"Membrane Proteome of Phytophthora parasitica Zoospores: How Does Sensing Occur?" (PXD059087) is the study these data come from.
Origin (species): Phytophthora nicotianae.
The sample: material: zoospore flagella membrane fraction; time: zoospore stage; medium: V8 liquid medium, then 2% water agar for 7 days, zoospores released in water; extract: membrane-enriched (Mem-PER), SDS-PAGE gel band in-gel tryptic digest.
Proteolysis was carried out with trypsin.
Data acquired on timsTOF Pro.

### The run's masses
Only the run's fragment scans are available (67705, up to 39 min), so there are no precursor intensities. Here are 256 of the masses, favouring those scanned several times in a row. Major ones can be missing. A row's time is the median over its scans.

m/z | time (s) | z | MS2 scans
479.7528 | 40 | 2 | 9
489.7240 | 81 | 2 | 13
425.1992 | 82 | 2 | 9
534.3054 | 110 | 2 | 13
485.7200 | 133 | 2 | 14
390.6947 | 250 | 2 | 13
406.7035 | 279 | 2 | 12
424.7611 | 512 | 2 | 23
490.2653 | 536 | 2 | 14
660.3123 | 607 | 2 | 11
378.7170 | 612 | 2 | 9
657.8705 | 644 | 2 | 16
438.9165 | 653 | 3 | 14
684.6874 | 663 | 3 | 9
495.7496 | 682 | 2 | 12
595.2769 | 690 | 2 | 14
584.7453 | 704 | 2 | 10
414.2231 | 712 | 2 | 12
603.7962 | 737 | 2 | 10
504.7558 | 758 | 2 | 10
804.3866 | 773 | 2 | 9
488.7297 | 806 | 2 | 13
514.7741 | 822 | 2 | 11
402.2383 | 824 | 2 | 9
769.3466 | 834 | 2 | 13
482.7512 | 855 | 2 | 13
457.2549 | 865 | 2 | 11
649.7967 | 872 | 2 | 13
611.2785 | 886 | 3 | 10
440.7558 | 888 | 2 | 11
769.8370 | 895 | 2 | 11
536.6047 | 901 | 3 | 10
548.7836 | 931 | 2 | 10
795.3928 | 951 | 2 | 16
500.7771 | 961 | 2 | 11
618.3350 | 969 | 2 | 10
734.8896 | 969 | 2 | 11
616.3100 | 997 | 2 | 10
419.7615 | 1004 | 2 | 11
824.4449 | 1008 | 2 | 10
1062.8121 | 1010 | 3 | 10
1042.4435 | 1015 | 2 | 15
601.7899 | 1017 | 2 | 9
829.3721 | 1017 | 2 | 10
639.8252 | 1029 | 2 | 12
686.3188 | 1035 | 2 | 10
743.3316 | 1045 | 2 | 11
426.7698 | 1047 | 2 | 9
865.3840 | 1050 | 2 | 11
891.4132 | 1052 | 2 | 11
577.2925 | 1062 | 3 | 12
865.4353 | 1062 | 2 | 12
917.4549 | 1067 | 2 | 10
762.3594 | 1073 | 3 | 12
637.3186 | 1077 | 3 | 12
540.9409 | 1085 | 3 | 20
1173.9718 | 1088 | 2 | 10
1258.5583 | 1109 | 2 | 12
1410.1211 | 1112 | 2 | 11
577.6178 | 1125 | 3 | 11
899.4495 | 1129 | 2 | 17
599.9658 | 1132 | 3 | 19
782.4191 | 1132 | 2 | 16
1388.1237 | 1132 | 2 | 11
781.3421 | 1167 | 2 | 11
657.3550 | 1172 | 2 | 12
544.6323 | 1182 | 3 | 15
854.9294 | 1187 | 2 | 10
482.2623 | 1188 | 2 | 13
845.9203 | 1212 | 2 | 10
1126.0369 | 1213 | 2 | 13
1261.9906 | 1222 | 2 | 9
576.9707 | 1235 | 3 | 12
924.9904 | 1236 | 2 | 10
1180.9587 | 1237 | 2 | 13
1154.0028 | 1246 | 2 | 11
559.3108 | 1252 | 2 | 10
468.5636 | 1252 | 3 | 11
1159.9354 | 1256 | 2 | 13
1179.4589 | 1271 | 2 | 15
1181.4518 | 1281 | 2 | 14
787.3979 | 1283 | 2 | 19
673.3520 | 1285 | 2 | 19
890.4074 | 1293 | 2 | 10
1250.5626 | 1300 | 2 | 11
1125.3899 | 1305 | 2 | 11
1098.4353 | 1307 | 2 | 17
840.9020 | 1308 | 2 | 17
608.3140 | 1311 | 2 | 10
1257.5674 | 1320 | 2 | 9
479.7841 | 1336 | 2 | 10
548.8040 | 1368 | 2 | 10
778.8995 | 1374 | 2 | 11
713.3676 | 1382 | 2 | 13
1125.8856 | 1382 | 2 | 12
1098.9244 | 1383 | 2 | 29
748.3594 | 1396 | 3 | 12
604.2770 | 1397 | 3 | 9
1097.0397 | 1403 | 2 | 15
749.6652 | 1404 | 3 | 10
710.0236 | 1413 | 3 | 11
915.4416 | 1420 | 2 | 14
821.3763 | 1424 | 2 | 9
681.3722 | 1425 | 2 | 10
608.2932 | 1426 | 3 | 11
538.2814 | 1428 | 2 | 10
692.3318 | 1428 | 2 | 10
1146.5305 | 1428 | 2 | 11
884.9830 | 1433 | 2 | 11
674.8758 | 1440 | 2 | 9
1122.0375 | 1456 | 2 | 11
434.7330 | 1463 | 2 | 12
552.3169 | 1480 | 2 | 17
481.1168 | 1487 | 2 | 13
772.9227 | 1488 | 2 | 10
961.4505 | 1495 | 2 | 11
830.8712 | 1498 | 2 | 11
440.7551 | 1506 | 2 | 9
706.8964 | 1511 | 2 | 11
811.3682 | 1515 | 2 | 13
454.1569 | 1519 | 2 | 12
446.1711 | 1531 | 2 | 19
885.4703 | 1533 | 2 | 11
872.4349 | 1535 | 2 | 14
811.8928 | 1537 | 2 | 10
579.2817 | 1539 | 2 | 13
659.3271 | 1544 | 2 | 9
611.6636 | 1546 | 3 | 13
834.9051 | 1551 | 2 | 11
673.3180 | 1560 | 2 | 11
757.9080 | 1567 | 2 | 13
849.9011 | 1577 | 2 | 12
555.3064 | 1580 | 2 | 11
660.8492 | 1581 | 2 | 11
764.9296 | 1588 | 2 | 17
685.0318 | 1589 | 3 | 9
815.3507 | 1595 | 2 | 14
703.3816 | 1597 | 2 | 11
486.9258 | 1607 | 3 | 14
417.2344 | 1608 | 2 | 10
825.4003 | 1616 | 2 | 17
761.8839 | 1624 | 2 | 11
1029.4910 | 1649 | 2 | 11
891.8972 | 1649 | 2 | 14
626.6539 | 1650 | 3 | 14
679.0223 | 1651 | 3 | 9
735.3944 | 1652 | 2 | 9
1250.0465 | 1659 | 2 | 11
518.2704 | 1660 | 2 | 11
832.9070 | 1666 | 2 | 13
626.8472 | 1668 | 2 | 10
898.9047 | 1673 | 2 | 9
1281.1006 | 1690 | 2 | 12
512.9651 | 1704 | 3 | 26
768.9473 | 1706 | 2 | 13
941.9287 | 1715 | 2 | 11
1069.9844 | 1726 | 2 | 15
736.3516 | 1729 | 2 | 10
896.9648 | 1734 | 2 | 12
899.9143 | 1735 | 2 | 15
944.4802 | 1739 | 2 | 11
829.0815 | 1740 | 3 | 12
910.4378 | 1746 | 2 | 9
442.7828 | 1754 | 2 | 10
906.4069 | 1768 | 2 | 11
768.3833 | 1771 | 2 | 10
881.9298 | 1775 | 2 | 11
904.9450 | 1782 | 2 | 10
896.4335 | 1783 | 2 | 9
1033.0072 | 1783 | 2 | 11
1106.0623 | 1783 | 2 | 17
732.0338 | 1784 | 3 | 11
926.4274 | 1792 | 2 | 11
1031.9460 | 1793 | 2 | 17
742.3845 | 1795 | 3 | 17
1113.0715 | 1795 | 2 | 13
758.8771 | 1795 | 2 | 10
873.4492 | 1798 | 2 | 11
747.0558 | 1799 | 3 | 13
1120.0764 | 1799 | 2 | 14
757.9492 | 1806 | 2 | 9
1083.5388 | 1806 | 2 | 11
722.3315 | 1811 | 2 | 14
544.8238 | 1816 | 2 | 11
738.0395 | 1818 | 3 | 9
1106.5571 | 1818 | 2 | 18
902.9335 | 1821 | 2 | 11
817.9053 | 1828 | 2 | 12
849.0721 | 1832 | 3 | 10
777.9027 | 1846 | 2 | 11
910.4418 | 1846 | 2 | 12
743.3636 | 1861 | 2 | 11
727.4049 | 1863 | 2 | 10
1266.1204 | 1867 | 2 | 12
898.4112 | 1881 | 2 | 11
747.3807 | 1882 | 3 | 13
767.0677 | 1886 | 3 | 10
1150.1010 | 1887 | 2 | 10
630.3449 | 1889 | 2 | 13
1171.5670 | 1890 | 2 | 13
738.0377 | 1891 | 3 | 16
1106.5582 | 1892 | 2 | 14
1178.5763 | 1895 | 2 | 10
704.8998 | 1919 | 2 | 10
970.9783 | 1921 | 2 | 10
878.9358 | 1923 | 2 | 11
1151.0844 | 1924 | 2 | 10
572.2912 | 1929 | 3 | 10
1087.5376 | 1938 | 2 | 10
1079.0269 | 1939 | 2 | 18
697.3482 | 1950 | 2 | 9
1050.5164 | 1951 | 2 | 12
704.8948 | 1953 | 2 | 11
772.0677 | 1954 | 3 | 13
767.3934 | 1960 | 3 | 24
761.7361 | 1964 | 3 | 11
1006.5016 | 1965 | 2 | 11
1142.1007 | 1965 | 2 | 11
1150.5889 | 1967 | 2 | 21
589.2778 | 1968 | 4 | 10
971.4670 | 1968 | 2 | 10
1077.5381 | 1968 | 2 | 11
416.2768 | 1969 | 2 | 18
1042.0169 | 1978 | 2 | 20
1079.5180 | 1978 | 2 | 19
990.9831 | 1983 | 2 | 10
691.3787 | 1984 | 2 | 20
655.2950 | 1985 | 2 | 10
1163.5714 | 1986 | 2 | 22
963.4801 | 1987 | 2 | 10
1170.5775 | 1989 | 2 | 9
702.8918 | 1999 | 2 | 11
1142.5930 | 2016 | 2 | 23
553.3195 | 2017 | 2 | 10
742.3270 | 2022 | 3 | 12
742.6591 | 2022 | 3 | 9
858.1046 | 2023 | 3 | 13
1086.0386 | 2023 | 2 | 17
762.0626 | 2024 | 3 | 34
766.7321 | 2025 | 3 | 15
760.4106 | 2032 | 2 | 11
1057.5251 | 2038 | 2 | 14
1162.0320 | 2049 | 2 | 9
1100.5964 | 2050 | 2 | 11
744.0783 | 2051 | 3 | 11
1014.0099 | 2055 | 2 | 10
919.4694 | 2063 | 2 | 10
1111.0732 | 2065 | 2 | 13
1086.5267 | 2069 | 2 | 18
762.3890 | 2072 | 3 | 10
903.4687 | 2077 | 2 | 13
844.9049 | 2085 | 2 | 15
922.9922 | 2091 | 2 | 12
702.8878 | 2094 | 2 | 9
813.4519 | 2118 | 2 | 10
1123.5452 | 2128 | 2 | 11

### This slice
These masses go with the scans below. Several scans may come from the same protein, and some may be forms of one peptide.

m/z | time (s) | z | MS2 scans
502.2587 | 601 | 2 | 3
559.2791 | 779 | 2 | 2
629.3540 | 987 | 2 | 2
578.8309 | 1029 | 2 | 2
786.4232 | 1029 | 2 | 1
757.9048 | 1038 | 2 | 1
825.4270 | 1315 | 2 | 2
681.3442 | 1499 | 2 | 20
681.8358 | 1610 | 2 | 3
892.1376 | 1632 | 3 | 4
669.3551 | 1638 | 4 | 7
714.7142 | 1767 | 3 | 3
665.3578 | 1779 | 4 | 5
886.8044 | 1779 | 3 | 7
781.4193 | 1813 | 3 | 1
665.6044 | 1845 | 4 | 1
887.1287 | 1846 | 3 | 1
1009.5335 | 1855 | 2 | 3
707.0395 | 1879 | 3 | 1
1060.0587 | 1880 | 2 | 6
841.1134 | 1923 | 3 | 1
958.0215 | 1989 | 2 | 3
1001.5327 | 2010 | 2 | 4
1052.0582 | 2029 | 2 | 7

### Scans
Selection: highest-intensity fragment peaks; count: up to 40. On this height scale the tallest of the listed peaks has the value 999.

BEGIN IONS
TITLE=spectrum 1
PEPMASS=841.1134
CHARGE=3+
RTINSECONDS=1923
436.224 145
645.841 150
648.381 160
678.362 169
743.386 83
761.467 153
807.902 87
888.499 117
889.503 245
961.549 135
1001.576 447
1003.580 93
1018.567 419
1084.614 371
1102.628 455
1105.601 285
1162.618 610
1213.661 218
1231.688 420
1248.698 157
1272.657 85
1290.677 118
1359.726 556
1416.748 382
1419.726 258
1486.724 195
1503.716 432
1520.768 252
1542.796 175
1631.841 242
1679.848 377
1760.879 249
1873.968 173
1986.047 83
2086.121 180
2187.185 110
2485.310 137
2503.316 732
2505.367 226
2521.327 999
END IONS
Leading candidate: APIHTSAPLLTEQGSGAEILVTGMK
Assignment confidence: 99%
Runners-up: none found
Protein: ATP synthase subunit beta (AM587_10013144, W2GK80)
Matched peaks:
y4: 436.224
y13 2+: 645.841
y6: 648.381
b7: 678.362
b15-H2O 2+: 743.386
y7: 761.467
b17-NH3 2+: 807.902
b9: 888.499
y9: 961.549
b10: 1001.576
y10: 1018.567
b11-H2O: 1084.614
b11: 1102.628
y11: 1105.601
y12: 1162.618
b12-H2O: 1213.661
b12: 1231.688
y13-H2O: 1272.657
y13: 1290.677
b13: 1359.726
b14: 1416.748
y14: 1419.726
y15-NH3: 1503.716
y15: 1520.768
b16-H2O: 1542.796
b17: 1631.841
b18: 1760.879
b19: 1873.968
b21: 2086.121
b22: 2187.185
parent: 2521.327

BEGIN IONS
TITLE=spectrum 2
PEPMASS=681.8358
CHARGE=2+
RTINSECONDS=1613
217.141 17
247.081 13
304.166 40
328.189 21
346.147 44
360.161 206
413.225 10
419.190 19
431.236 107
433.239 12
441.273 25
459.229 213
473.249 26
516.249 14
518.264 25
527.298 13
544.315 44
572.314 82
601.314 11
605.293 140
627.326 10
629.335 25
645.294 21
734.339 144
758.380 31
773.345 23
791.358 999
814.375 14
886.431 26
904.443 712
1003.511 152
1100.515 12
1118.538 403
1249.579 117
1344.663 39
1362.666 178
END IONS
Leading candidate: IMN(+0.98)VIGESVDER
Assignment confidence: 99%
Runners-up: none found
Protein: ATP synthase subunit beta (AM587_10013144, W2GK80)
Matched peaks:
a2: 217.141
y2: 304.166
internal N(+0.98)VI: 328.189
internal MN(+0.98)V: 346.147
b3: 360.161
y3: 419.190
a4: 431.236
b4: 459.229
y4: 518.264
b5: 572.314
y5: 605.293
b6: 629.335
y6: 734.339
b7: 758.380
y7-H2O: 773.345
y7: 791.358
y8-H2O: 886.431
y8: 904.443
y9: 1003.511
y10: 1118.538
y11: 1249.579
parent: 1362.666

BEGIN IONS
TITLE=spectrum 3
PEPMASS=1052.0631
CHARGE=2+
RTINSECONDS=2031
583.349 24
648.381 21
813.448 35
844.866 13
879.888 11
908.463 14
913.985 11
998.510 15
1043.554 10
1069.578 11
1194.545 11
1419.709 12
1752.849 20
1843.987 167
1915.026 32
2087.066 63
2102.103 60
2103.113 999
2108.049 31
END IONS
Leading candidate: TSAPLLTEQGSGAEILVTGMK
Assignment confidence: 90%
Runners-up: none found
Protein: ATP synthase subunit beta (AM587_10013144, W2GK80)
Matched peaks:
b6: 583.349
y6: 648.381
b8: 813.448
y18-NH3 2+: 913.985
b10: 998.510
parent-NH3 2+: 1043.554
y14: 1419.709
y18: 1843.987
y19: 1915.026
parent: 2103.113

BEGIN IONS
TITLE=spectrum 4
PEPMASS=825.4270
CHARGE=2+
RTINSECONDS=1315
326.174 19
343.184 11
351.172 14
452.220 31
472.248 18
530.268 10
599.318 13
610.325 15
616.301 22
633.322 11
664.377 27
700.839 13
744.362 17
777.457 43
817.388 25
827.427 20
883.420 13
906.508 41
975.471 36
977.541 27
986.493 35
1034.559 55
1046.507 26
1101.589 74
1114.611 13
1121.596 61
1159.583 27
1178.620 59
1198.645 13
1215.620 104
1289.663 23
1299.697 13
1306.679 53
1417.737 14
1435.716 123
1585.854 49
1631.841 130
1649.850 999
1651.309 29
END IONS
Leading candidate: LTEQGSGAEILVTGM(+15.99)K
Assignment confidence: 99%
Runners-up: none found
Protein: ATP synthase subunit beta (AM587_10013144, W2GK80)
Matched peaks:
b3-H2O: 326.174
y3: 351.172
y4: 452.220
b4: 472.248
b6: 616.301
y6: 664.377
b8: 744.362
y7: 777.457
y8: 906.508
y9: 977.541
b10: 986.493
y10: 1034.559
y11: 1121.596
y12: 1178.620
b12: 1198.645
y13-NH3: 1289.663
b13: 1299.697
y13: 1306.679
y14-H2O: 1417.737
y14: 1435.716
parent: 1649.850

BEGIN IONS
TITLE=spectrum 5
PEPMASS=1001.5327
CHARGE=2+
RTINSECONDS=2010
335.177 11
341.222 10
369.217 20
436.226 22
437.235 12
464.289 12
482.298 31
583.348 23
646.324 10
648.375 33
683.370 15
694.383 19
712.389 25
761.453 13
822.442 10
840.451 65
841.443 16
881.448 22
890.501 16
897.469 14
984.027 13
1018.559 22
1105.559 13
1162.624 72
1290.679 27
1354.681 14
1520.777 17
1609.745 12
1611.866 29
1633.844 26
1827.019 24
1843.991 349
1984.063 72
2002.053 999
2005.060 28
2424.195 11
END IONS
Against scan 3, this peptide measures about 101.06 Da lighter. The peaks in common include that scan's y6 and y18. Moved by the same mass: that scan's b6 to 482.298 (b5 here), b8 to 712.389 (b7 here), b10 to 897.469 (b9 here).
Leading candidate: SAPLLTEQGSGAEILVTGMK
Assignment confidence: 99%
Runners-up: none found
Protein: ATP synthase subunit beta (AM587_10013144, W2GK80)
Matched peaks:
y3: 335.177
a4: 341.222
b4: 369.217
y4: 436.226
b5-H2O: 464.289
b5: 482.298
b6: 583.348
y6: 648.375
b7-H2O: 694.383
b7: 712.389
y7: 761.453
b8-H2O: 822.442
b8: 840.451
y8: 890.501
b9: 897.469
y10: 1018.559
y12: 1162.624
y13: 1290.679
b14: 1354.681
y15: 1520.777
y16: 1633.844
y18: 1843.991
parent: 2002.053

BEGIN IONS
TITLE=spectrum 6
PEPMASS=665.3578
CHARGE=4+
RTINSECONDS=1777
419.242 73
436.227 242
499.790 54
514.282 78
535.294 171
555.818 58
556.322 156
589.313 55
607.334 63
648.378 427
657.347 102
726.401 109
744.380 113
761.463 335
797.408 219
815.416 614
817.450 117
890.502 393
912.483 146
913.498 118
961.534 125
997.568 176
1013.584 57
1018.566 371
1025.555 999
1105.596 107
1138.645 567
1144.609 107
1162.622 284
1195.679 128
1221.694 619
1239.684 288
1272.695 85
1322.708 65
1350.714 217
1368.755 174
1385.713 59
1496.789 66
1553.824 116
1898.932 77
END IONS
Against scan 1, this peptide measures about 137.08 Da heavier. Shared peaks include scan 1's y4, y6, y7, y9, y10, y11 and y12. Shifted by that mass: that scan's b10 to 1138.645 (b11 here), b13 to 1496.789 (b14 here), b14 to 1553.824 (b15 here).
Leading candidate: HAPIHTSAPLLTEQGSGAEILVTGMK
Assignment confidence: 99%
Runners-up: none found
Protein: ATP synthase subunit beta (AM587_10013144, W2GK80)
Matched peaks:
b4: 419.242
y4: 436.227
y5: 535.294
y6: 648.378
b6: 657.347
b7: 744.380
y7: 761.463
b8-H2O: 797.408
b8: 815.416
y24 3+: 817.450
y8: 890.502
b9: 912.483
y18-H2O 2+: 913.498
y9: 961.534
a10: 997.568
y10: 1018.566
b10: 1025.555
y11: 1105.596
b11: 1138.645
y12-H2O: 1144.609
y12: 1162.622
b12-H2O: 1221.694
b12: 1239.684
b13-H2O: 1350.714
b14: 1496.789
b15: 1553.824

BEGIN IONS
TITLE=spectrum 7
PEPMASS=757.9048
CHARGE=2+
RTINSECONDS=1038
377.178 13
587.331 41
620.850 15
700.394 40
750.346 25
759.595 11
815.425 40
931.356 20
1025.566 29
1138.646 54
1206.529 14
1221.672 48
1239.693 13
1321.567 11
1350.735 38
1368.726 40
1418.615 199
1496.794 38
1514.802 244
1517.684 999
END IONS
Compared with scan 6, this peptide measures about 1143.61 Da lighter. The peaks in common include that scan's b8, b10, b11 and b12.
Leading candidate: HAPIHTSAPLLTEQ
Assignment confidence: 90%
Runners-up: none found
Protein: ATP synthase subunit beta (AM587_10013144, W2GK80)
Matched peaks:
y6: 700.394
b8: 815.425
b10: 1025.566
b11: 1138.646
b12-H2O: 1221.672
b12: 1239.693
b13-H2O: 1350.735
b13: 1368.726
parent: 1514.802

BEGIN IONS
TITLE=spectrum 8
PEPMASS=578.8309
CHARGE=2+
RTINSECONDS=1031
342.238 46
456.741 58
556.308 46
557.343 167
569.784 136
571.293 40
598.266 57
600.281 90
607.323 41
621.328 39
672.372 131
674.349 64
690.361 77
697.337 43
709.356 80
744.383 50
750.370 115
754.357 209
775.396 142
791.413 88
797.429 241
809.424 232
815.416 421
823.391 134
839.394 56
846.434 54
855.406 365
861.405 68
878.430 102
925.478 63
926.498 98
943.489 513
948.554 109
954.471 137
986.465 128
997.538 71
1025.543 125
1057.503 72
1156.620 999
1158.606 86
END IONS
Relative to scan 7, the neutral mass is about 358.15 Da lighter. Recurring here: scan 7's b8 and b10. Shifted by that mass: that scan's y6 to 342.238 (y3 here).
Leading candidate: HAPIHTSAPLL
Assignment confidence: 85%
Runners-up: anything else (prob. 15%)
Protein: ATP synthase subunit beta (AM587_10013144, W2GK80)
Matched peaks:
y3: 342.238
b9 2+: 456.741
b5: 556.308
b7: 744.383
b8: 815.416
y9: 948.554
b10: 1025.543

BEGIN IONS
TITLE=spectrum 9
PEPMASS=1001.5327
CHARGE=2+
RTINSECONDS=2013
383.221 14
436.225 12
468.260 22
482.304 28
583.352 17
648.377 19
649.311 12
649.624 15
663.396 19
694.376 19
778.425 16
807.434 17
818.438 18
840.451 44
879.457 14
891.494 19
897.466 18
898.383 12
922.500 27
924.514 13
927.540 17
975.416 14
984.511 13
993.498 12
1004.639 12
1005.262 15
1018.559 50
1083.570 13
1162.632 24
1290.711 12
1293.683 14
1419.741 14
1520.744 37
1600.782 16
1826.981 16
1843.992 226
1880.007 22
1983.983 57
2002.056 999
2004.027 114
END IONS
Same precursor as scan 5 and at about the same time. Shared peaks include that scan's b8, b9, y4, y6, y10, y12, y15 and y18.
Leading candidate: SAPLLTEQGSGAEILVTGMK
Assignment confidence: 90%
Runners-up: none found
Protein: ATP synthase subunit beta (AM587_10013144, W2GK80)
Matched peaks:
y4: 436.225
b5: 482.304
b6: 583.352
y6: 648.377
b7-H2O: 694.376
b8: 840.451
b9-H2O: 879.457
b9: 897.466
y18 2+: 922.500
b10: 984.511
y10: 1018.559
y12: 1162.632
y14: 1419.741
y15: 1520.744
y18-NH3: 1826.981
y18: 1843.992
parent: 2002.056

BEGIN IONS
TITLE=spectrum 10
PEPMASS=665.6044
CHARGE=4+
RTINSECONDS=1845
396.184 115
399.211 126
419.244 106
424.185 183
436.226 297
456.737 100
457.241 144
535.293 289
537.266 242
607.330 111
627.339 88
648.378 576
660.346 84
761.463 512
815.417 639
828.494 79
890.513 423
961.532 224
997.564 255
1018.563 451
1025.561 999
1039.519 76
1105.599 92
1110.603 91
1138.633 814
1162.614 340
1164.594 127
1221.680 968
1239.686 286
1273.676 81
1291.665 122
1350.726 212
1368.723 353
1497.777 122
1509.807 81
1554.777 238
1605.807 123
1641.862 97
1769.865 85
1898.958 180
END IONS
Relative to scan 6, the neutral mass is about 0.99 Da heavier. The peaks in common include scan 6's y5, y6, y7, y8, y9, y10, y11 and y12. Shifted by that mass: that scan's b14 to 1497.777, b15 to 1554.777.
Leading candidate: HAPIHTSAPLLTEQ(+0.98)GSGAEILVTGMK
Assignment confidence: 65%
Runners-up: HAPIHTSAPLLTEQGSGAEILVTGMK selected as M+1 (prob. 30%)
Protein: ATP synthase subunit beta (AM587_10013144, W2GK80)
Matched peaks for the leading candidate:
b8-H2O 2+: 399.211
b4: 419.244
y4: 436.226
b9 2+: 456.737
y5: 535.293
y6: 648.378
y7: 761.463
b8: 815.417
y8: 890.513
y9: 961.532
a10: 997.564
y10: 1018.563
b10: 1025.561
y11: 1105.599
b11: 1138.633
y12: 1162.614
b12-H2O: 1221.680
b12: 1239.686
y13: 1291.665
b13-H2O: 1350.726
b13: 1368.723
b14: 1497.777
b15: 1554.777
b18: 1769.865
b19: 1898.958

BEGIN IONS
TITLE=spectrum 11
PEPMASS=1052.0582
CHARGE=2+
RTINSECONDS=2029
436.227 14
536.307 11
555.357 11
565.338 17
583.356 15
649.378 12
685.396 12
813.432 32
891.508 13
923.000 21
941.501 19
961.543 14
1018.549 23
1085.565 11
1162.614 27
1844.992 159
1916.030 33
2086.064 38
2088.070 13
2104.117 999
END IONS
Against scan 5, the neutral mass is about 101.05 Da heavier. Shared peaks include that scan's y4, y10 and y12. Shifted by that mass: scan 5's b5 to 583.356 (b6 here), b7 to 813.432 (b8 here), b8 to 941.501 (b9 here).
Leading candidate: TSAPLLTEQGSGAEILVTGMK
Assignment confidence: 90%
Runners-up: none found
Protein: ATP synthase subunit beta (AM587_10013144, W2GK80)
Matched peaks:
y4: 436.227
a6: 555.357
b6-H2O: 565.338
b6: 583.356
b8: 813.432
b9: 941.501
y9: 961.543
y10: 1018.549
b11: 1085.565
y12: 1162.614

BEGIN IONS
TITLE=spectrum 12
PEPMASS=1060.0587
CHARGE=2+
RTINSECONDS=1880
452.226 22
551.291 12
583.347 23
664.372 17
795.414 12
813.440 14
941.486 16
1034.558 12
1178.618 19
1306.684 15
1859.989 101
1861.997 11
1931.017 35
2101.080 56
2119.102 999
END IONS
Against scan 3, the neutral mass is about 15.99 Da heavier. Recurring here: that scan's b6 and b8. Moved by the same mass: scan 3's y6 to 664.372, y18 to 1859.989, y19 to 1931.017.
Leading candidate: TSAPLLTEQGSGAEILVTGM(+15.99)K
Assignment confidence: 90%
Runners-up: none found
Protein: ATP synthase subunit beta (AM587_10013144, W2GK80)
Matched peaks:
y4: 452.226
y5: 551.291
b6: 583.347
y6: 664.372
b8-H2O: 795.414
b8: 813.440
b9: 941.486
y10: 1034.558
y12: 1178.618
y13: 1306.684
y18: 1859.989
y19: 1931.017
parent: 2119.102

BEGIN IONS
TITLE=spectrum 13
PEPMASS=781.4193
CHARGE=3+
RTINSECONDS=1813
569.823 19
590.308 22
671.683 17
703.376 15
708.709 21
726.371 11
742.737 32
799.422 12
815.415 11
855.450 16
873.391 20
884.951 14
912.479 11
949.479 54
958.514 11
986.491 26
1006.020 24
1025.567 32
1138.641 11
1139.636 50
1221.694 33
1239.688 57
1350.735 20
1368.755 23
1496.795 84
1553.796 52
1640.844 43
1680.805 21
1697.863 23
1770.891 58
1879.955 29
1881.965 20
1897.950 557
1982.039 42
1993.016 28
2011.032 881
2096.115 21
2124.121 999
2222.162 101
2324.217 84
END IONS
Compared with scan 6, this peptide measures about 316.17 Da lighter. Recurring here: that scan's b8, b9, b10, b11, b12, b14 and b15.
Leading candidate: HAPIHTSAPLLTEQGSGAEILVT
Assignment confidence: 99%
Runners-up: none found
Protein: ATP synthase subunit beta (AM587_10013144, W2GK80)
Matched peaks:
b11 2+: 569.823
b7-H2O: 726.371
b8: 815.415
b18 2+: 884.951
b9: 912.479
b19 2+: 949.479
b20 2+: 1006.020
b10: 1025.567
b11: 1138.641
b12-H2O: 1221.694
b12: 1239.688
b13-H2O: 1350.735
b14: 1496.795
b15: 1553.796
b16: 1640.844
b17: 1697.863
b19-H2O: 1879.955
b19: 1897.950
b20-H2O: 1993.016
b20: 2011.032
a21: 2096.115
b21: 2124.121

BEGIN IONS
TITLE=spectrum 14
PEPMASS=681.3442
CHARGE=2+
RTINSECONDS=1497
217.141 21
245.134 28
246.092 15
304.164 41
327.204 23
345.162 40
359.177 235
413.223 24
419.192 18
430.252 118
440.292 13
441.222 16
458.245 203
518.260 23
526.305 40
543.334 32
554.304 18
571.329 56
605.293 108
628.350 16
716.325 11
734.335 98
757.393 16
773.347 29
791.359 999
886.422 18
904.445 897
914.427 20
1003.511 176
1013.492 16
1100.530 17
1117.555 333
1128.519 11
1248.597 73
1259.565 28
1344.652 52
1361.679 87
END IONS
Against scan 2, the neutral mass is about 0.98 Da lighter. Shared peaks include that scan's y2, y3, y4, y5, y6, y7, y8 and y9. Shifted by that mass: scan 2's b3 to 359.177, b4 to 458.245, b5 to 571.329, b6 to 628.350, b7 to 757.393.
Leading candidate: IMNVIGESVDER
Assignment confidence: 99%
Runners-up: none found
Protein: ATP synthase subunit beta (AM587_10013144, W2GK80)
Matched peaks:
a2: 217.141
b2: 245.134
internal MN: 246.092
y2: 304.164
internal NVI: 327.204
internal MNV: 345.162
b3: 359.177
y3: 419.192
a4: 430.252
b4-NH3: 441.222
b4: 458.245
y4: 518.260
a5: 543.334
b5-NH3: 554.304
b5: 571.329
y5: 605.293
b6: 628.350
y6-H2O: 716.325
y6: 734.335
b7: 757.393
y7-H2O: 773.347
y7: 791.359
y8-H2O: 886.422
y8: 904.445
y9: 1003.511
y10-NH3: 1100.530
y10: 1117.555
y11: 1248.597
parent: 1361.679

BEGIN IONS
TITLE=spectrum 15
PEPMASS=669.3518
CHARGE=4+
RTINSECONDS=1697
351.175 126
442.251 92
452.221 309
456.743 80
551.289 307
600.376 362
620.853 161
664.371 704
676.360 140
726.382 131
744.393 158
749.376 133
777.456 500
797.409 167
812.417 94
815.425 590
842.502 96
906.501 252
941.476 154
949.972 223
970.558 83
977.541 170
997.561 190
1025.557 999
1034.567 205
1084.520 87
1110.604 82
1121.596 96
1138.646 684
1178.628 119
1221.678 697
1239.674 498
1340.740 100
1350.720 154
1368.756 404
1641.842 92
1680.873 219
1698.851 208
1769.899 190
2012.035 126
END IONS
Compared with scan 6, the neutral mass is about 15.98 Da heavier. The peaks in common include scan 6's b7, b8, b10, b11 and b12. Shifted by that mass: scan 6's y7 to 777.456, y11 to 1121.596.
Leading candidate: HAPIHTSAPLLTEQGSGAEILVTGM(+15.99)K
Assignment confidence: 99%
Runners-up: none found
Protein: ATP synthase subunit beta (AM587_10013144, W2GK80)
Matched peaks:
y3: 351.175
y4: 452.221
b9 2+: 456.743
y5: 551.289
y6-CH4SO: 600.376
y6: 664.371
b7-H2O: 726.382
b7: 744.393
y7: 777.456
b8-H2O: 797.409
b16-NH3 2+: 812.417
b8: 815.425
y8-CH4SO: 842.502
y8: 906.501
y10-CH4SO: 970.558
y9: 977.541
a10: 997.561
b10: 1025.557
y10: 1034.567
y11: 1121.596
b11: 1138.646
y12: 1178.628
b12-H2O: 1221.678
b12: 1239.674
a13: 1340.740
b13-H2O: 1350.720
b13: 1368.756
b17-NH3: 1680.873

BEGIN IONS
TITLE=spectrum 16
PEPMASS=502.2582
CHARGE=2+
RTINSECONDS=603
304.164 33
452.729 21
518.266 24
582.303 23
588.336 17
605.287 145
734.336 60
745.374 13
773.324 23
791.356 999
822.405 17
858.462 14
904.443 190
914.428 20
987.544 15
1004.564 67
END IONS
Compared with scan 14, the neutral mass is about 358.17 Da lighter. Recurring here: scan 14's y2, y4, y5, y6, y7 and y8.
Leading candidate: VIGESVDER
Assignment confidence: 99%
Runners-up: none found
Protein: ATP synthase subunit beta (AM587_10013144, W2GK80)
Matched peaks:
y2: 304.164
y8 2+: 452.729
y4: 518.266
y5: 605.287
y6: 734.336
y7: 791.356
y8: 904.443

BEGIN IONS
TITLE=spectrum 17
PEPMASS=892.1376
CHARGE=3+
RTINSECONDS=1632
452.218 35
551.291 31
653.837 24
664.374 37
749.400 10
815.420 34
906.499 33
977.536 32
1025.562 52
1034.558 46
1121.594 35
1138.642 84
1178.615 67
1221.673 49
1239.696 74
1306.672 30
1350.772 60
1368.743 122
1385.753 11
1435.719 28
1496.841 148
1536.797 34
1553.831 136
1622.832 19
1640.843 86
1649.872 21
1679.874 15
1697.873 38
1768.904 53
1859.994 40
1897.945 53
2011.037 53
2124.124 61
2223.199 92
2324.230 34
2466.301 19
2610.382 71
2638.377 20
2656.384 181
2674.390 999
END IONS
Same neutral mass as scan 15, in a different charge state. Recurring here: that scan's y4, y5, y6, y8, y9, y10, y11 and y12.
Leading candidate: HAPIHTSAPLLTEQGSGAEILVTGM(+15.99)K
Assignment confidence: 99%
Runners-up: none found
Protein: ATP synthase subunit beta (AM587_10013144, W2GK80)
Matched peaks:
y4: 452.218
y5: 551.291
y13 2+: 653.837
y6: 664.374
b8: 815.420
y8: 906.499
y9: 977.536
b10: 1025.562
y10: 1034.558
y11: 1121.594
b11: 1138.642
y12: 1178.615
b12-H2O: 1221.673
b12: 1239.696
y13: 1306.672
b13: 1368.743
y14: 1435.719
b15-NH3: 1536.797
b15: 1553.831
b16-H2O: 1622.832
b16: 1640.843
y16: 1649.872
b17-H2O: 1679.874
b17: 1697.873
b18: 1768.904
y18: 1859.994
b19: 1897.945
b20: 2011.037
b21: 2124.124
b22: 2223.199
b23: 2324.230
y24: 2466.301
parent: 2674.390

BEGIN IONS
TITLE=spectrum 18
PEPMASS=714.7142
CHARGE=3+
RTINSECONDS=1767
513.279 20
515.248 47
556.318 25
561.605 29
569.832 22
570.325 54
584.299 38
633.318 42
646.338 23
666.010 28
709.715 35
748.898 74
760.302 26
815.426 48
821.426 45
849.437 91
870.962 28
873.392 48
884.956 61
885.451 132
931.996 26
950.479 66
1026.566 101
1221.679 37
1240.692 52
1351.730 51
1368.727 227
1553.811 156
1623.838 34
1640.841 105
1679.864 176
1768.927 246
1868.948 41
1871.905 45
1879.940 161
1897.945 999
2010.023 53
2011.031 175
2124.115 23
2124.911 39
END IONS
Relative to scan 13, this peptide measures about 200.12 Da lighter. Recurring here: that scan's b8, b15, b16, b18 2+, b19 and b20. Moved by the same mass, divided by the ion's charge: that scan's b19 2+ to 849.437 (b17 2+ here).
Leading candidate: HAPIHTSAPLLTEQGSGAEIL
Assignment confidence: 99%
Runners-up: none found
Protein: ATP synthase subunit beta (AM587_10013144, W2GK80)
Matched peaks:
b10 2+: 513.279
y7: 646.338
b14 2+: 748.898
b8: 815.426
b17 2+: 849.437
b18 2+: 884.956
b12-H2O: 1221.679
b13: 1368.727
b15: 1553.811
b16: 1640.841
b17-H2O: 1679.864
b19-H2O: 1879.940
b19: 1897.945
b20: 2011.031

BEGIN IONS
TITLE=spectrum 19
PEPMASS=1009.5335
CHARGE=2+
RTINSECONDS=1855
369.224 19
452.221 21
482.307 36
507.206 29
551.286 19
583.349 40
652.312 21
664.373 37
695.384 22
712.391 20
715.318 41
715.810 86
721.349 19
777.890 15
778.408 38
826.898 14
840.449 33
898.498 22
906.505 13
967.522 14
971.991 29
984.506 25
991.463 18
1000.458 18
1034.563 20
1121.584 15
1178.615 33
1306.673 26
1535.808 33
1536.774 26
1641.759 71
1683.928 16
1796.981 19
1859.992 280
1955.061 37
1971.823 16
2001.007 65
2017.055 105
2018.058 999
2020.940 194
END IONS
Compared with scan 5, this peptide measures about 16.00 Da heavier. Shared peaks include that scan's b6, b7 and b8. Shifted by that mass: that scan's y4 to 452.221, y6 to 664.373, y8 to 906.505, y10 to 1034.563, y12 to 1178.615.
Leading candidate: SAPLLTEQGSGAEILVTGM(+15.99)K
Assignment confidence: 99%
Runners-up: none found
Protein: ATP synthase subunit beta (AM587_10013144, W2GK80)
Matched peaks:
y4: 452.221
y5: 551.286
b6: 583.349
y6: 664.373
b7: 712.391
b8: 840.449
y8: 906.505
b10: 984.506
y10: 1034.563
y11: 1121.584
y12: 1178.615
y13: 1306.673
y15: 1536.774
y18: 1859.992
parent: 2018.058

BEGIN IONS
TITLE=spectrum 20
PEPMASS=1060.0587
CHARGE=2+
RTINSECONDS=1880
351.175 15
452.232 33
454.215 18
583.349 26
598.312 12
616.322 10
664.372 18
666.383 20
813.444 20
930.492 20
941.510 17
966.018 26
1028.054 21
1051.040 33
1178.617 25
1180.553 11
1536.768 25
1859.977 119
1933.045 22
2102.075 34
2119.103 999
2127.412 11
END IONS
Same precursor as scan 12 and at about the same time. The peaks in common include scan 12's b6, b8, y6, y12 and y18.
Leading candidate: TSAPLLTEQGSGAEILVTGM(+15.99)K
Assignment confidence: 90%
Runners-up: none found
Protein: ATP synthase subunit beta (AM587_10013144, W2GK80)
Matched peaks:
y3: 351.175
b6: 583.349
y6: 664.372
b7-H2O: 666.383
b8: 813.444
y18 2+: 930.492
b9: 941.510
y19 2+: 966.018
parent-CH4SO 2+: 1028.054
parent-H2O 2+: 1051.040
y12: 1178.617
y15: 1536.768
y18: 1859.977
parent: 2119.103

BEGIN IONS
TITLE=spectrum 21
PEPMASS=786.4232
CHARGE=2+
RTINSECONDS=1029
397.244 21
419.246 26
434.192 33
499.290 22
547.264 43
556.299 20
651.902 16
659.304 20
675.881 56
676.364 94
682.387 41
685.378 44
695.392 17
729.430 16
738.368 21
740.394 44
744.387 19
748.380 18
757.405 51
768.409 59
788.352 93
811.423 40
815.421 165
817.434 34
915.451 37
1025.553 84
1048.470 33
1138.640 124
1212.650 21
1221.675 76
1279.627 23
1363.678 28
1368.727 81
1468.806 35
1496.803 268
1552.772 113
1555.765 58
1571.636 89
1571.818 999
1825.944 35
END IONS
Compared with scan 7, this peptide measures about 57.04 Da heavier. The peaks in common include scan 7's b8, b10, b11 and b13.
Leading candidate: HAPIHTSAPLLTEQG
Assignment confidence: 90%
Runners-up: none found
Protein: ATP synthase subunit beta (AM587_10013144, W2GK80)
Matched peaks:
b4: 419.246
y4: 434.192
y5: 547.264
b5: 556.299
y7-NH3: 740.394
b7: 744.387
y7: 757.405
y8-NH3: 811.423
b8: 815.421
b10: 1025.553
b11: 1138.640
b12-H2O: 1221.675
b13: 1368.727
b14: 1496.803
parent: 1571.818

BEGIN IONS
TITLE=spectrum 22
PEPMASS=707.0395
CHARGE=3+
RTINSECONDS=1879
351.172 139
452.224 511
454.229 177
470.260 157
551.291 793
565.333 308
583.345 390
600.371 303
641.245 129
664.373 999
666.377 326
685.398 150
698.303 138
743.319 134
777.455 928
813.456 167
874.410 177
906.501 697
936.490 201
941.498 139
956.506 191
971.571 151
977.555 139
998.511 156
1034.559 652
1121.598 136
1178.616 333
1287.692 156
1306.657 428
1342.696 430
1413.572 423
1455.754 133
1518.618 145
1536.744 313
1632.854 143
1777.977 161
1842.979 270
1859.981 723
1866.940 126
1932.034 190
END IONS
The same neutral mass as scan 12, in a different charge state and at about the same time. Recurring here: that scan's b9, y4, y5, y6, y10, y12, y13 and y18.
Leading candidate: TSAPLLTEQGSGAEILVTGM(+15.99)K
Assignment confidence: 99%
Runners-up: none found
Protein: ATP synthase subunit beta (AM587_10013144, W2GK80)
Matched peaks:
y3: 351.172
y4: 452.224
b5: 470.260
y5: 551.291
b6-H2O: 565.333
b6: 583.345
y6-CH4SO: 600.371
y6: 664.373
b7-H2O: 666.377
y7: 777.455
y8: 906.501
b9: 941.498
b10: 998.511
y10: 1034.559
y11: 1121.598
y12: 1178.616
y13: 1306.657
b15: 1455.754
y15: 1536.744
y18-NH3: 1842.979
y18: 1859.981

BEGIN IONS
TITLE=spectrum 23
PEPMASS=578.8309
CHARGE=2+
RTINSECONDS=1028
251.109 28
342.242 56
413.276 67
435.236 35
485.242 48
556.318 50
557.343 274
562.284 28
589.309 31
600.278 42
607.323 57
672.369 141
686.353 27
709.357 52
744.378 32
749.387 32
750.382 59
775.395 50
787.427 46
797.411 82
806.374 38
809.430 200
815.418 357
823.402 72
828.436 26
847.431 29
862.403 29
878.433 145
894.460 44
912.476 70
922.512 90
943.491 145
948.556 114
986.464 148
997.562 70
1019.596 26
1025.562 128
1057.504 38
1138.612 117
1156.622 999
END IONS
The same precursor as scan 8 and at about the same time. Recurring here: that scan's b7, b8, b10, y3 and y9.
Leading candidate: HAPIHTSAPLL
Assignment confidence: 99%
Runners-up: none found
Protein: ATP synthase subunit beta (AM587_10013144, W2GK80)
Matched peaks:
y3: 342.242
y4: 413.276
internal PIHTSA: 607.323
b7: 744.378
a8: 787.427
b8-H2O: 797.411
b8: 815.418
b9-H2O: 894.460
b9: 912.476
y9: 948.556
a10: 997.562
y10: 1019.596
b10: 1025.562

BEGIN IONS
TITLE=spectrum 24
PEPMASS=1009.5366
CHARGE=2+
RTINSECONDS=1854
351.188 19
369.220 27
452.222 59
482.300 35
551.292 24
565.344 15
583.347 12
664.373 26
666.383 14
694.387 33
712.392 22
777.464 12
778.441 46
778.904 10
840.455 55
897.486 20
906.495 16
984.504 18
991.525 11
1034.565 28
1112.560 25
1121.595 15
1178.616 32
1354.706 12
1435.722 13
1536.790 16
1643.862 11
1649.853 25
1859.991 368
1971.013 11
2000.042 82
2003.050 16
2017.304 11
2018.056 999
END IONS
Same precursor as scan 19 and at about the same time. Recurring here: scan 19's y5, y6, y8, y10, y11, y12, y15 and y18.
Leading candidate: SAPLLTEQGSGAEILVTGM(+15.99)K
Assignment confidence: 99%
Runners-up: none found
Protein: ATP synthase subunit beta (AM587_10013144, W2GK80)
Matched peaks:
b4: 369.220
y4: 452.222
b5: 482.300
y5: 551.292
b6-H2O: 565.344
b6: 583.347
y6: 664.373
b7-H2O: 694.387
b7: 712.392
y7: 777.464
b8: 840.455
b9: 897.486
y8: 906.495
b10: 984.504
y10: 1034.565
b12: 1112.560
y11: 1121.595
y12: 1178.616
b14: 1354.706
y14: 1435.722
y15: 1536.790
y16: 1649.853
y18: 1859.991
parent: 2018.056

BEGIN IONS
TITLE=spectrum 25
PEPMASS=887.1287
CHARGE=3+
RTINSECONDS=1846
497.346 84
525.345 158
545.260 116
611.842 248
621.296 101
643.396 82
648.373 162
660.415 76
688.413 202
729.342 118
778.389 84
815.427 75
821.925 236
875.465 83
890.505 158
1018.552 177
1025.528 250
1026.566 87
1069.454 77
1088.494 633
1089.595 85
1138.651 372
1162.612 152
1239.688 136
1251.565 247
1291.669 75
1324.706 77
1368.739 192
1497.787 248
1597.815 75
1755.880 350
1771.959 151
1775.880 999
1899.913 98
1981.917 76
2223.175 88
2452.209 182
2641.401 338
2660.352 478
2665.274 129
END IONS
Against scan 6, the neutral mass is about 0.96 Da heavier. Shared peaks include that scan's b8, b11, b12, y6, y8, y10 and y12.
Leading candidate: HAPIHTSAPLLTEQ(+0.98)GSGAEILVTGMK
Assignment confidence: 90%
Runners-up: none found
Protein: ATP synthase subunit beta (AM587_10013144, W2GK80)
Matched peaks:
y6: 648.373
b8: 815.427
y8: 890.505
y10: 1018.552
b11: 1138.651
y12: 1162.612
b12: 1239.688
y13: 1291.669
b13: 1368.739
b14: 1497.787
y22-H2O: 2223.175

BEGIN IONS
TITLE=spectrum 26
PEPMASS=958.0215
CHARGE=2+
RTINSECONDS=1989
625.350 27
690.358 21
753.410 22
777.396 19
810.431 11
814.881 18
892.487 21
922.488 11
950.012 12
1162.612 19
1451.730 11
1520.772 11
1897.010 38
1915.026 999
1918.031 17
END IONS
Against scan 5, this peptide measures about 87.02 Da lighter. The peaks in common include scan 5's y12 and y15. Shifted by that mass: that scan's b9 to 810.431 (b8 here).
Leading candidate: APLLTEQGSGAEILVTGMK
Assignment confidence: 90%
Runners-up: none found
Protein: ATP synthase subunit beta (AM587_10013144, W2GK80)
Matched peaks:
b6: 625.350
b7: 753.410
b8: 810.431
y18 2+: 922.488
y12: 1162.612
y15: 1520.772

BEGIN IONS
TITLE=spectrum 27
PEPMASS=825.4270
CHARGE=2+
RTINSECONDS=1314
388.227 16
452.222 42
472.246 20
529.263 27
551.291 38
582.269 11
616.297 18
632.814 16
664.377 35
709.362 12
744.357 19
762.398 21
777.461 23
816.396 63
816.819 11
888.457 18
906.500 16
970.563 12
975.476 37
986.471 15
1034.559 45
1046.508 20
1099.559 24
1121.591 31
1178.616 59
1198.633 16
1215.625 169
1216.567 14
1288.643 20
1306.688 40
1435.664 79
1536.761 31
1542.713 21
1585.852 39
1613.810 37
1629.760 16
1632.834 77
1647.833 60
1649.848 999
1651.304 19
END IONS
Same precursor as scan 4 and at about the same time. Shared peaks include that scan's y4, y6, y7, y8, y10, y11, y12 and y13.
Leading candidate: LTEQGSGAEILVTGM(+15.99)K
Assignment confidence: 99%
Runners-up: none found
Protein: ATP synthase subunit beta (AM587_10013144, W2GK80)
Matched peaks:
y4: 452.222
b4: 472.246
b5: 529.263
y5: 551.291
b6: 616.297
y6: 664.377
y14-H2O 2+: 709.362
b8: 744.357
y7: 777.461
y8: 906.500
y10-CH4SO: 970.563
b10: 986.471
y10: 1034.559
b11: 1099.559
y11: 1121.591
y12: 1178.616
b12: 1198.633
y13-H2O: 1288.643
y13: 1306.688
y15: 1536.761
parent: 1649.848

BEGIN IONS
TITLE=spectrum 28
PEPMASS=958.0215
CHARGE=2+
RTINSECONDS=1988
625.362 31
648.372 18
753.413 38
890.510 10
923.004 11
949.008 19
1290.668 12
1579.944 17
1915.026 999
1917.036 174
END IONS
Relative to scan 5, the neutral mass is about 87.02 Da lighter. The peaks in common include scan 5's y6, y8 and y13. Shifted by that mass: that scan's b7 to 625.362 (b6 here), b8 to 753.413 (b7 here).
Leading candidate: APLLTEQGSGAEILVTGMK
Assignment confidence: 60%
Runners-up: anything else (prob. 40%)
Protein: ATP synthase subunit beta (AM587_10013144, W2GK80), if the peptide is right
Matched peaks:
b6: 625.362
y6: 648.372
b7: 753.413
y8: 890.510
parent-H2O 2+: 949.008
y13: 1290.668
parent: 1915.026

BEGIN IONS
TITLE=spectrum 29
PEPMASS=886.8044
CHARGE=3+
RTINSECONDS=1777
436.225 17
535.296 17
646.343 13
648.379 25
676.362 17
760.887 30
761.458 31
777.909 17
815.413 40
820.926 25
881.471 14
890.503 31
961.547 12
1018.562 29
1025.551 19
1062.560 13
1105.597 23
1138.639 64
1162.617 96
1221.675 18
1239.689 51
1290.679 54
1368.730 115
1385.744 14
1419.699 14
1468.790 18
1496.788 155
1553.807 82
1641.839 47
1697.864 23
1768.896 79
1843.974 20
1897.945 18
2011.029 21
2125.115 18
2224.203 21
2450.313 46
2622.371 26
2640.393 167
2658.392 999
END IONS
Same neutral mass as scan 6, in a different charge state and at about the same time. Shared peaks include scan 6's y5, y6, y7, y8, y9, y10, y11 and y12.
Leading candidate: HAPIHTSAPLLTEQGSGAEILVTGMK
Assignment confidence: 99%
Runners-up: none found
Protein: ATP synthase subunit beta (AM587_10013144, W2GK80)
Matched peaks:
y4: 436.225
y5: 535.296
y6: 648.379
y15 2+: 760.887
y7: 761.458
b8: 815.413
b16 2+: 820.926
y8: 890.503
y9: 961.547
y10: 1018.562
b10: 1025.551
b21 2+: 1062.560
y11: 1105.597
b11: 1138.639
y12: 1162.617
b12-H2O: 1221.675
b12: 1239.689
y13: 1290.679
b13: 1368.730
y14: 1419.699
a14: 1468.790
b14: 1496.788
b15: 1553.807
b17: 1697.864
b18: 1768.896
y18: 1843.974
b19: 1897.945
b20: 2011.029
y24: 2450.313
parent: 2658.392

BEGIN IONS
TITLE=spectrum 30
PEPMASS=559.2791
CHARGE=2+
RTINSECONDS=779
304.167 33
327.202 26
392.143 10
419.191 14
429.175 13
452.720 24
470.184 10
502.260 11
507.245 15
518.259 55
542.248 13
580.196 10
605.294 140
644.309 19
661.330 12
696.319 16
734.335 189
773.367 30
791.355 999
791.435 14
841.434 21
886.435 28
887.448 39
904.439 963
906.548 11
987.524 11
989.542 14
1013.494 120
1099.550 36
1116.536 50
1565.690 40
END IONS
Compared with scan 16, this peptide measures about 114.04 Da heavier. Recurring here: scan 16's y2, y4, y5, y6, y7, y8 and y8 2+.
Leading candidate: NVIGESVDER
Assignment confidence: 99%
Runners-up: none found
Protein: ATP synthase subunit beta (AM587_10013144, W2GK80)
Matched peaks:
y2: 304.167
b3: 327.202
y3: 419.191
y8 2+: 452.720
y9 2+: 502.260
y4: 518.259
y5: 605.294
y6: 734.335
y7: 791.355
y8-H2O: 886.435
y8: 904.439

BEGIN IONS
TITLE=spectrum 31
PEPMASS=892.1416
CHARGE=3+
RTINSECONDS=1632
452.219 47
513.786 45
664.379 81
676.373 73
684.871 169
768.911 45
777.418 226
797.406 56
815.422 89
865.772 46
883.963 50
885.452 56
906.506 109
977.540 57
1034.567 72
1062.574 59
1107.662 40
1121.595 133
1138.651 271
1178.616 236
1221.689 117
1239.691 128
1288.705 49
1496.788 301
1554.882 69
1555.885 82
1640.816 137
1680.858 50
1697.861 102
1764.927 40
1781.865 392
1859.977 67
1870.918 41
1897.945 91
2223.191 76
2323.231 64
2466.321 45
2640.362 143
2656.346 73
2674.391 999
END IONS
The same precursor as scan 17 and at about the same time. The peaks in common include scan 17's y6, y8, y9, y10, y11, y12, y18 and y24.
Leading candidate: HAPIHTSAPLLTEQGSGAEILVTGM(+15.99)K
Assignment confidence: 99%
Runners-up: none found
Protein: ATP synthase subunit beta (AM587_10013144, W2GK80)
Matched peaks:
y4: 452.219
y6: 664.379
b13 2+: 684.871
b15-NH3 2+: 768.911
b15 2+: 777.418
b8-H2O: 797.406
b8: 815.422
y8: 906.506
y9: 977.540
y10: 1034.567
b21 2+: 1062.574
y11: 1121.595
b11: 1138.651
y12: 1178.616
b12-H2O: 1221.689
b12: 1239.691
b14: 1496.788
b16: 1640.816
b17-NH3: 1680.858
b17: 1697.861
y18: 1859.977
b19: 1897.945
b22: 2223.191
y24: 2466.321
parent: 2674.391

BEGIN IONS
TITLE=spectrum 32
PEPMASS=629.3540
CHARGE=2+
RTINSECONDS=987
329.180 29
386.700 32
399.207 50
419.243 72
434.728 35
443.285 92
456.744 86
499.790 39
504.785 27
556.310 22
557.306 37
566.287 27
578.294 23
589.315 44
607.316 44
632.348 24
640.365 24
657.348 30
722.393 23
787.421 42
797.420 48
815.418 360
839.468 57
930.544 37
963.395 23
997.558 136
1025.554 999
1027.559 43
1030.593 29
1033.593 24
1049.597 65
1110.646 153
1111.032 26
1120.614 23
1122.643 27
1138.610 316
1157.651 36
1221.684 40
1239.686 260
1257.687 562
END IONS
Against scan 8, the neutral mass is about 101.05 Da heavier. Shared peaks include scan 8's b5, b8, b9 2+ and b10. Shifted by that mass: scan 8's y3 to 443.285 (y4 here), y9 to 1049.597 (y10 here).
Leading candidate: HAPIHTSAPLLT
Assignment confidence: 99%
Runners-up: none found
Protein: ATP synthase subunit beta (AM587_10013144, W2GK80)
Matched peaks:
b6 2+: 329.180
b8-H2O 2+: 399.207
b4: 419.243
y4: 443.285
b9 2+: 456.744
b5: 556.310
b6: 657.348
a8: 787.421
b8-H2O: 797.420
b8: 815.418
y8: 839.468
a10: 997.558
b10: 1025.554
y10: 1049.597
y11: 1120.614

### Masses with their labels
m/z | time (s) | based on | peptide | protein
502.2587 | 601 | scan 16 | VIGESVDER | ATP synthase subunit beta (W2GK80)
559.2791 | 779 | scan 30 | NVIGESVDER | ATP synthase subunit beta (W2GK80)
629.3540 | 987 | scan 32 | HAPIHTSAPLLT | ATP synthase subunit beta (W2GK80)
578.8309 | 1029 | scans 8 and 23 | HAPIHTSAPLL | ATP synthase subunit beta (W2GK80)
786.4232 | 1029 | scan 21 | HAPIHTSAPLLTEQG | ATP synthase subunit beta (W2GK80)
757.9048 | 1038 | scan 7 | HAPIHTSAPLLTEQ | ATP synthase subunit beta (W2GK80)
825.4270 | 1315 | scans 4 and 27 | LTEQGSGAEILVTGM(+15.99)K | ATP synthase subunit beta (W2GK80)
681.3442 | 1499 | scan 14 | IMNVIGESVDER | ATP synthase subunit beta (W2GK80)
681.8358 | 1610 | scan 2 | IMN(+0.98)VIGESVDER | ATP synthase subunit beta (W2GK80)
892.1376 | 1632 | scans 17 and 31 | HAPIHTSAPLLTEQGSGAEILVTGM(+15.99)K | ATP synthase subunit beta (W2GK80)
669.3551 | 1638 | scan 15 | HAPIHTSAPLLTEQGSGAEILVTGM(+15.99)K | ATP synthase subunit beta (W2GK80)
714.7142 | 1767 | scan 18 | HAPIHTSAPLLTEQGSGAEIL | ATP synthase subunit beta (W2GK80)
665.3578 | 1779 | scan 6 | HAPIHTSAPLLTEQGSGAEILVTGMK | ATP synthase subunit beta (W2GK80)
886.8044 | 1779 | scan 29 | HAPIHTSAPLLTEQGSGAEILVTGMK | ATP synthase subunit beta (W2GK80)
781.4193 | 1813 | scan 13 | HAPIHTSAPLLTEQGSGAEILVT | ATP synthase subunit beta (W2GK80)
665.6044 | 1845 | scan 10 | HAPIHTSAPLLTEQ(+0.98)GSGAEILVTGMK (uncertain) | ATP synthase subunit beta (W2GK80)
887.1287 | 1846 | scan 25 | HAPIHTSAPLLTEQ(+0.98)GSGAEILVTGMK | ATP synthase subunit beta (W2GK80)
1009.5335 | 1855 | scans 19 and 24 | SAPLLTEQGSGAEILVTGM(+15.99)K | ATP synthase subunit beta (W2GK80)
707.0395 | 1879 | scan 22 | TSAPLLTEQGSGAEILVTGM(+15.99)K | ATP synthase subunit beta (W2GK80)
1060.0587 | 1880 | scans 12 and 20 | TSAPLLTEQGSGAEILVTGM(+15.99)K | ATP synthase subunit beta (W2GK80)
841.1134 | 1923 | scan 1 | APIHTSAPLLTEQGSGAEILVTGMK | ATP synthase subunit beta (W2GK80)
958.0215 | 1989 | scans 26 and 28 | APLLTEQGSGAEILVTGMK | ATP synthase subunit beta (W2GK80)
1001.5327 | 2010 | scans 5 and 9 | SAPLLTEQGSGAEILVTGMK | ATP synthase subunit beta (W2GK80)
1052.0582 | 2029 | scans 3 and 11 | TSAPLLTEQGSGAEILVTGMK | ATP synthase subunit beta (W2GK80)

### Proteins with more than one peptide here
- Scans 1, 2, 3, 4, 5, 6, 7, 8, 9, 10, 11, 12, 13, 14, 15, 16, 17, 18, 19, 20, 21, 22, 23, 24, 25, 26, 27, 29, 30, 31 and 32: 15 peptides of ATP synthase subunit beta (AM587_10013144, W2GK80). These scans cover residues 112-123 and 131-156 of its 501 residues. Scan 28 may belong here too.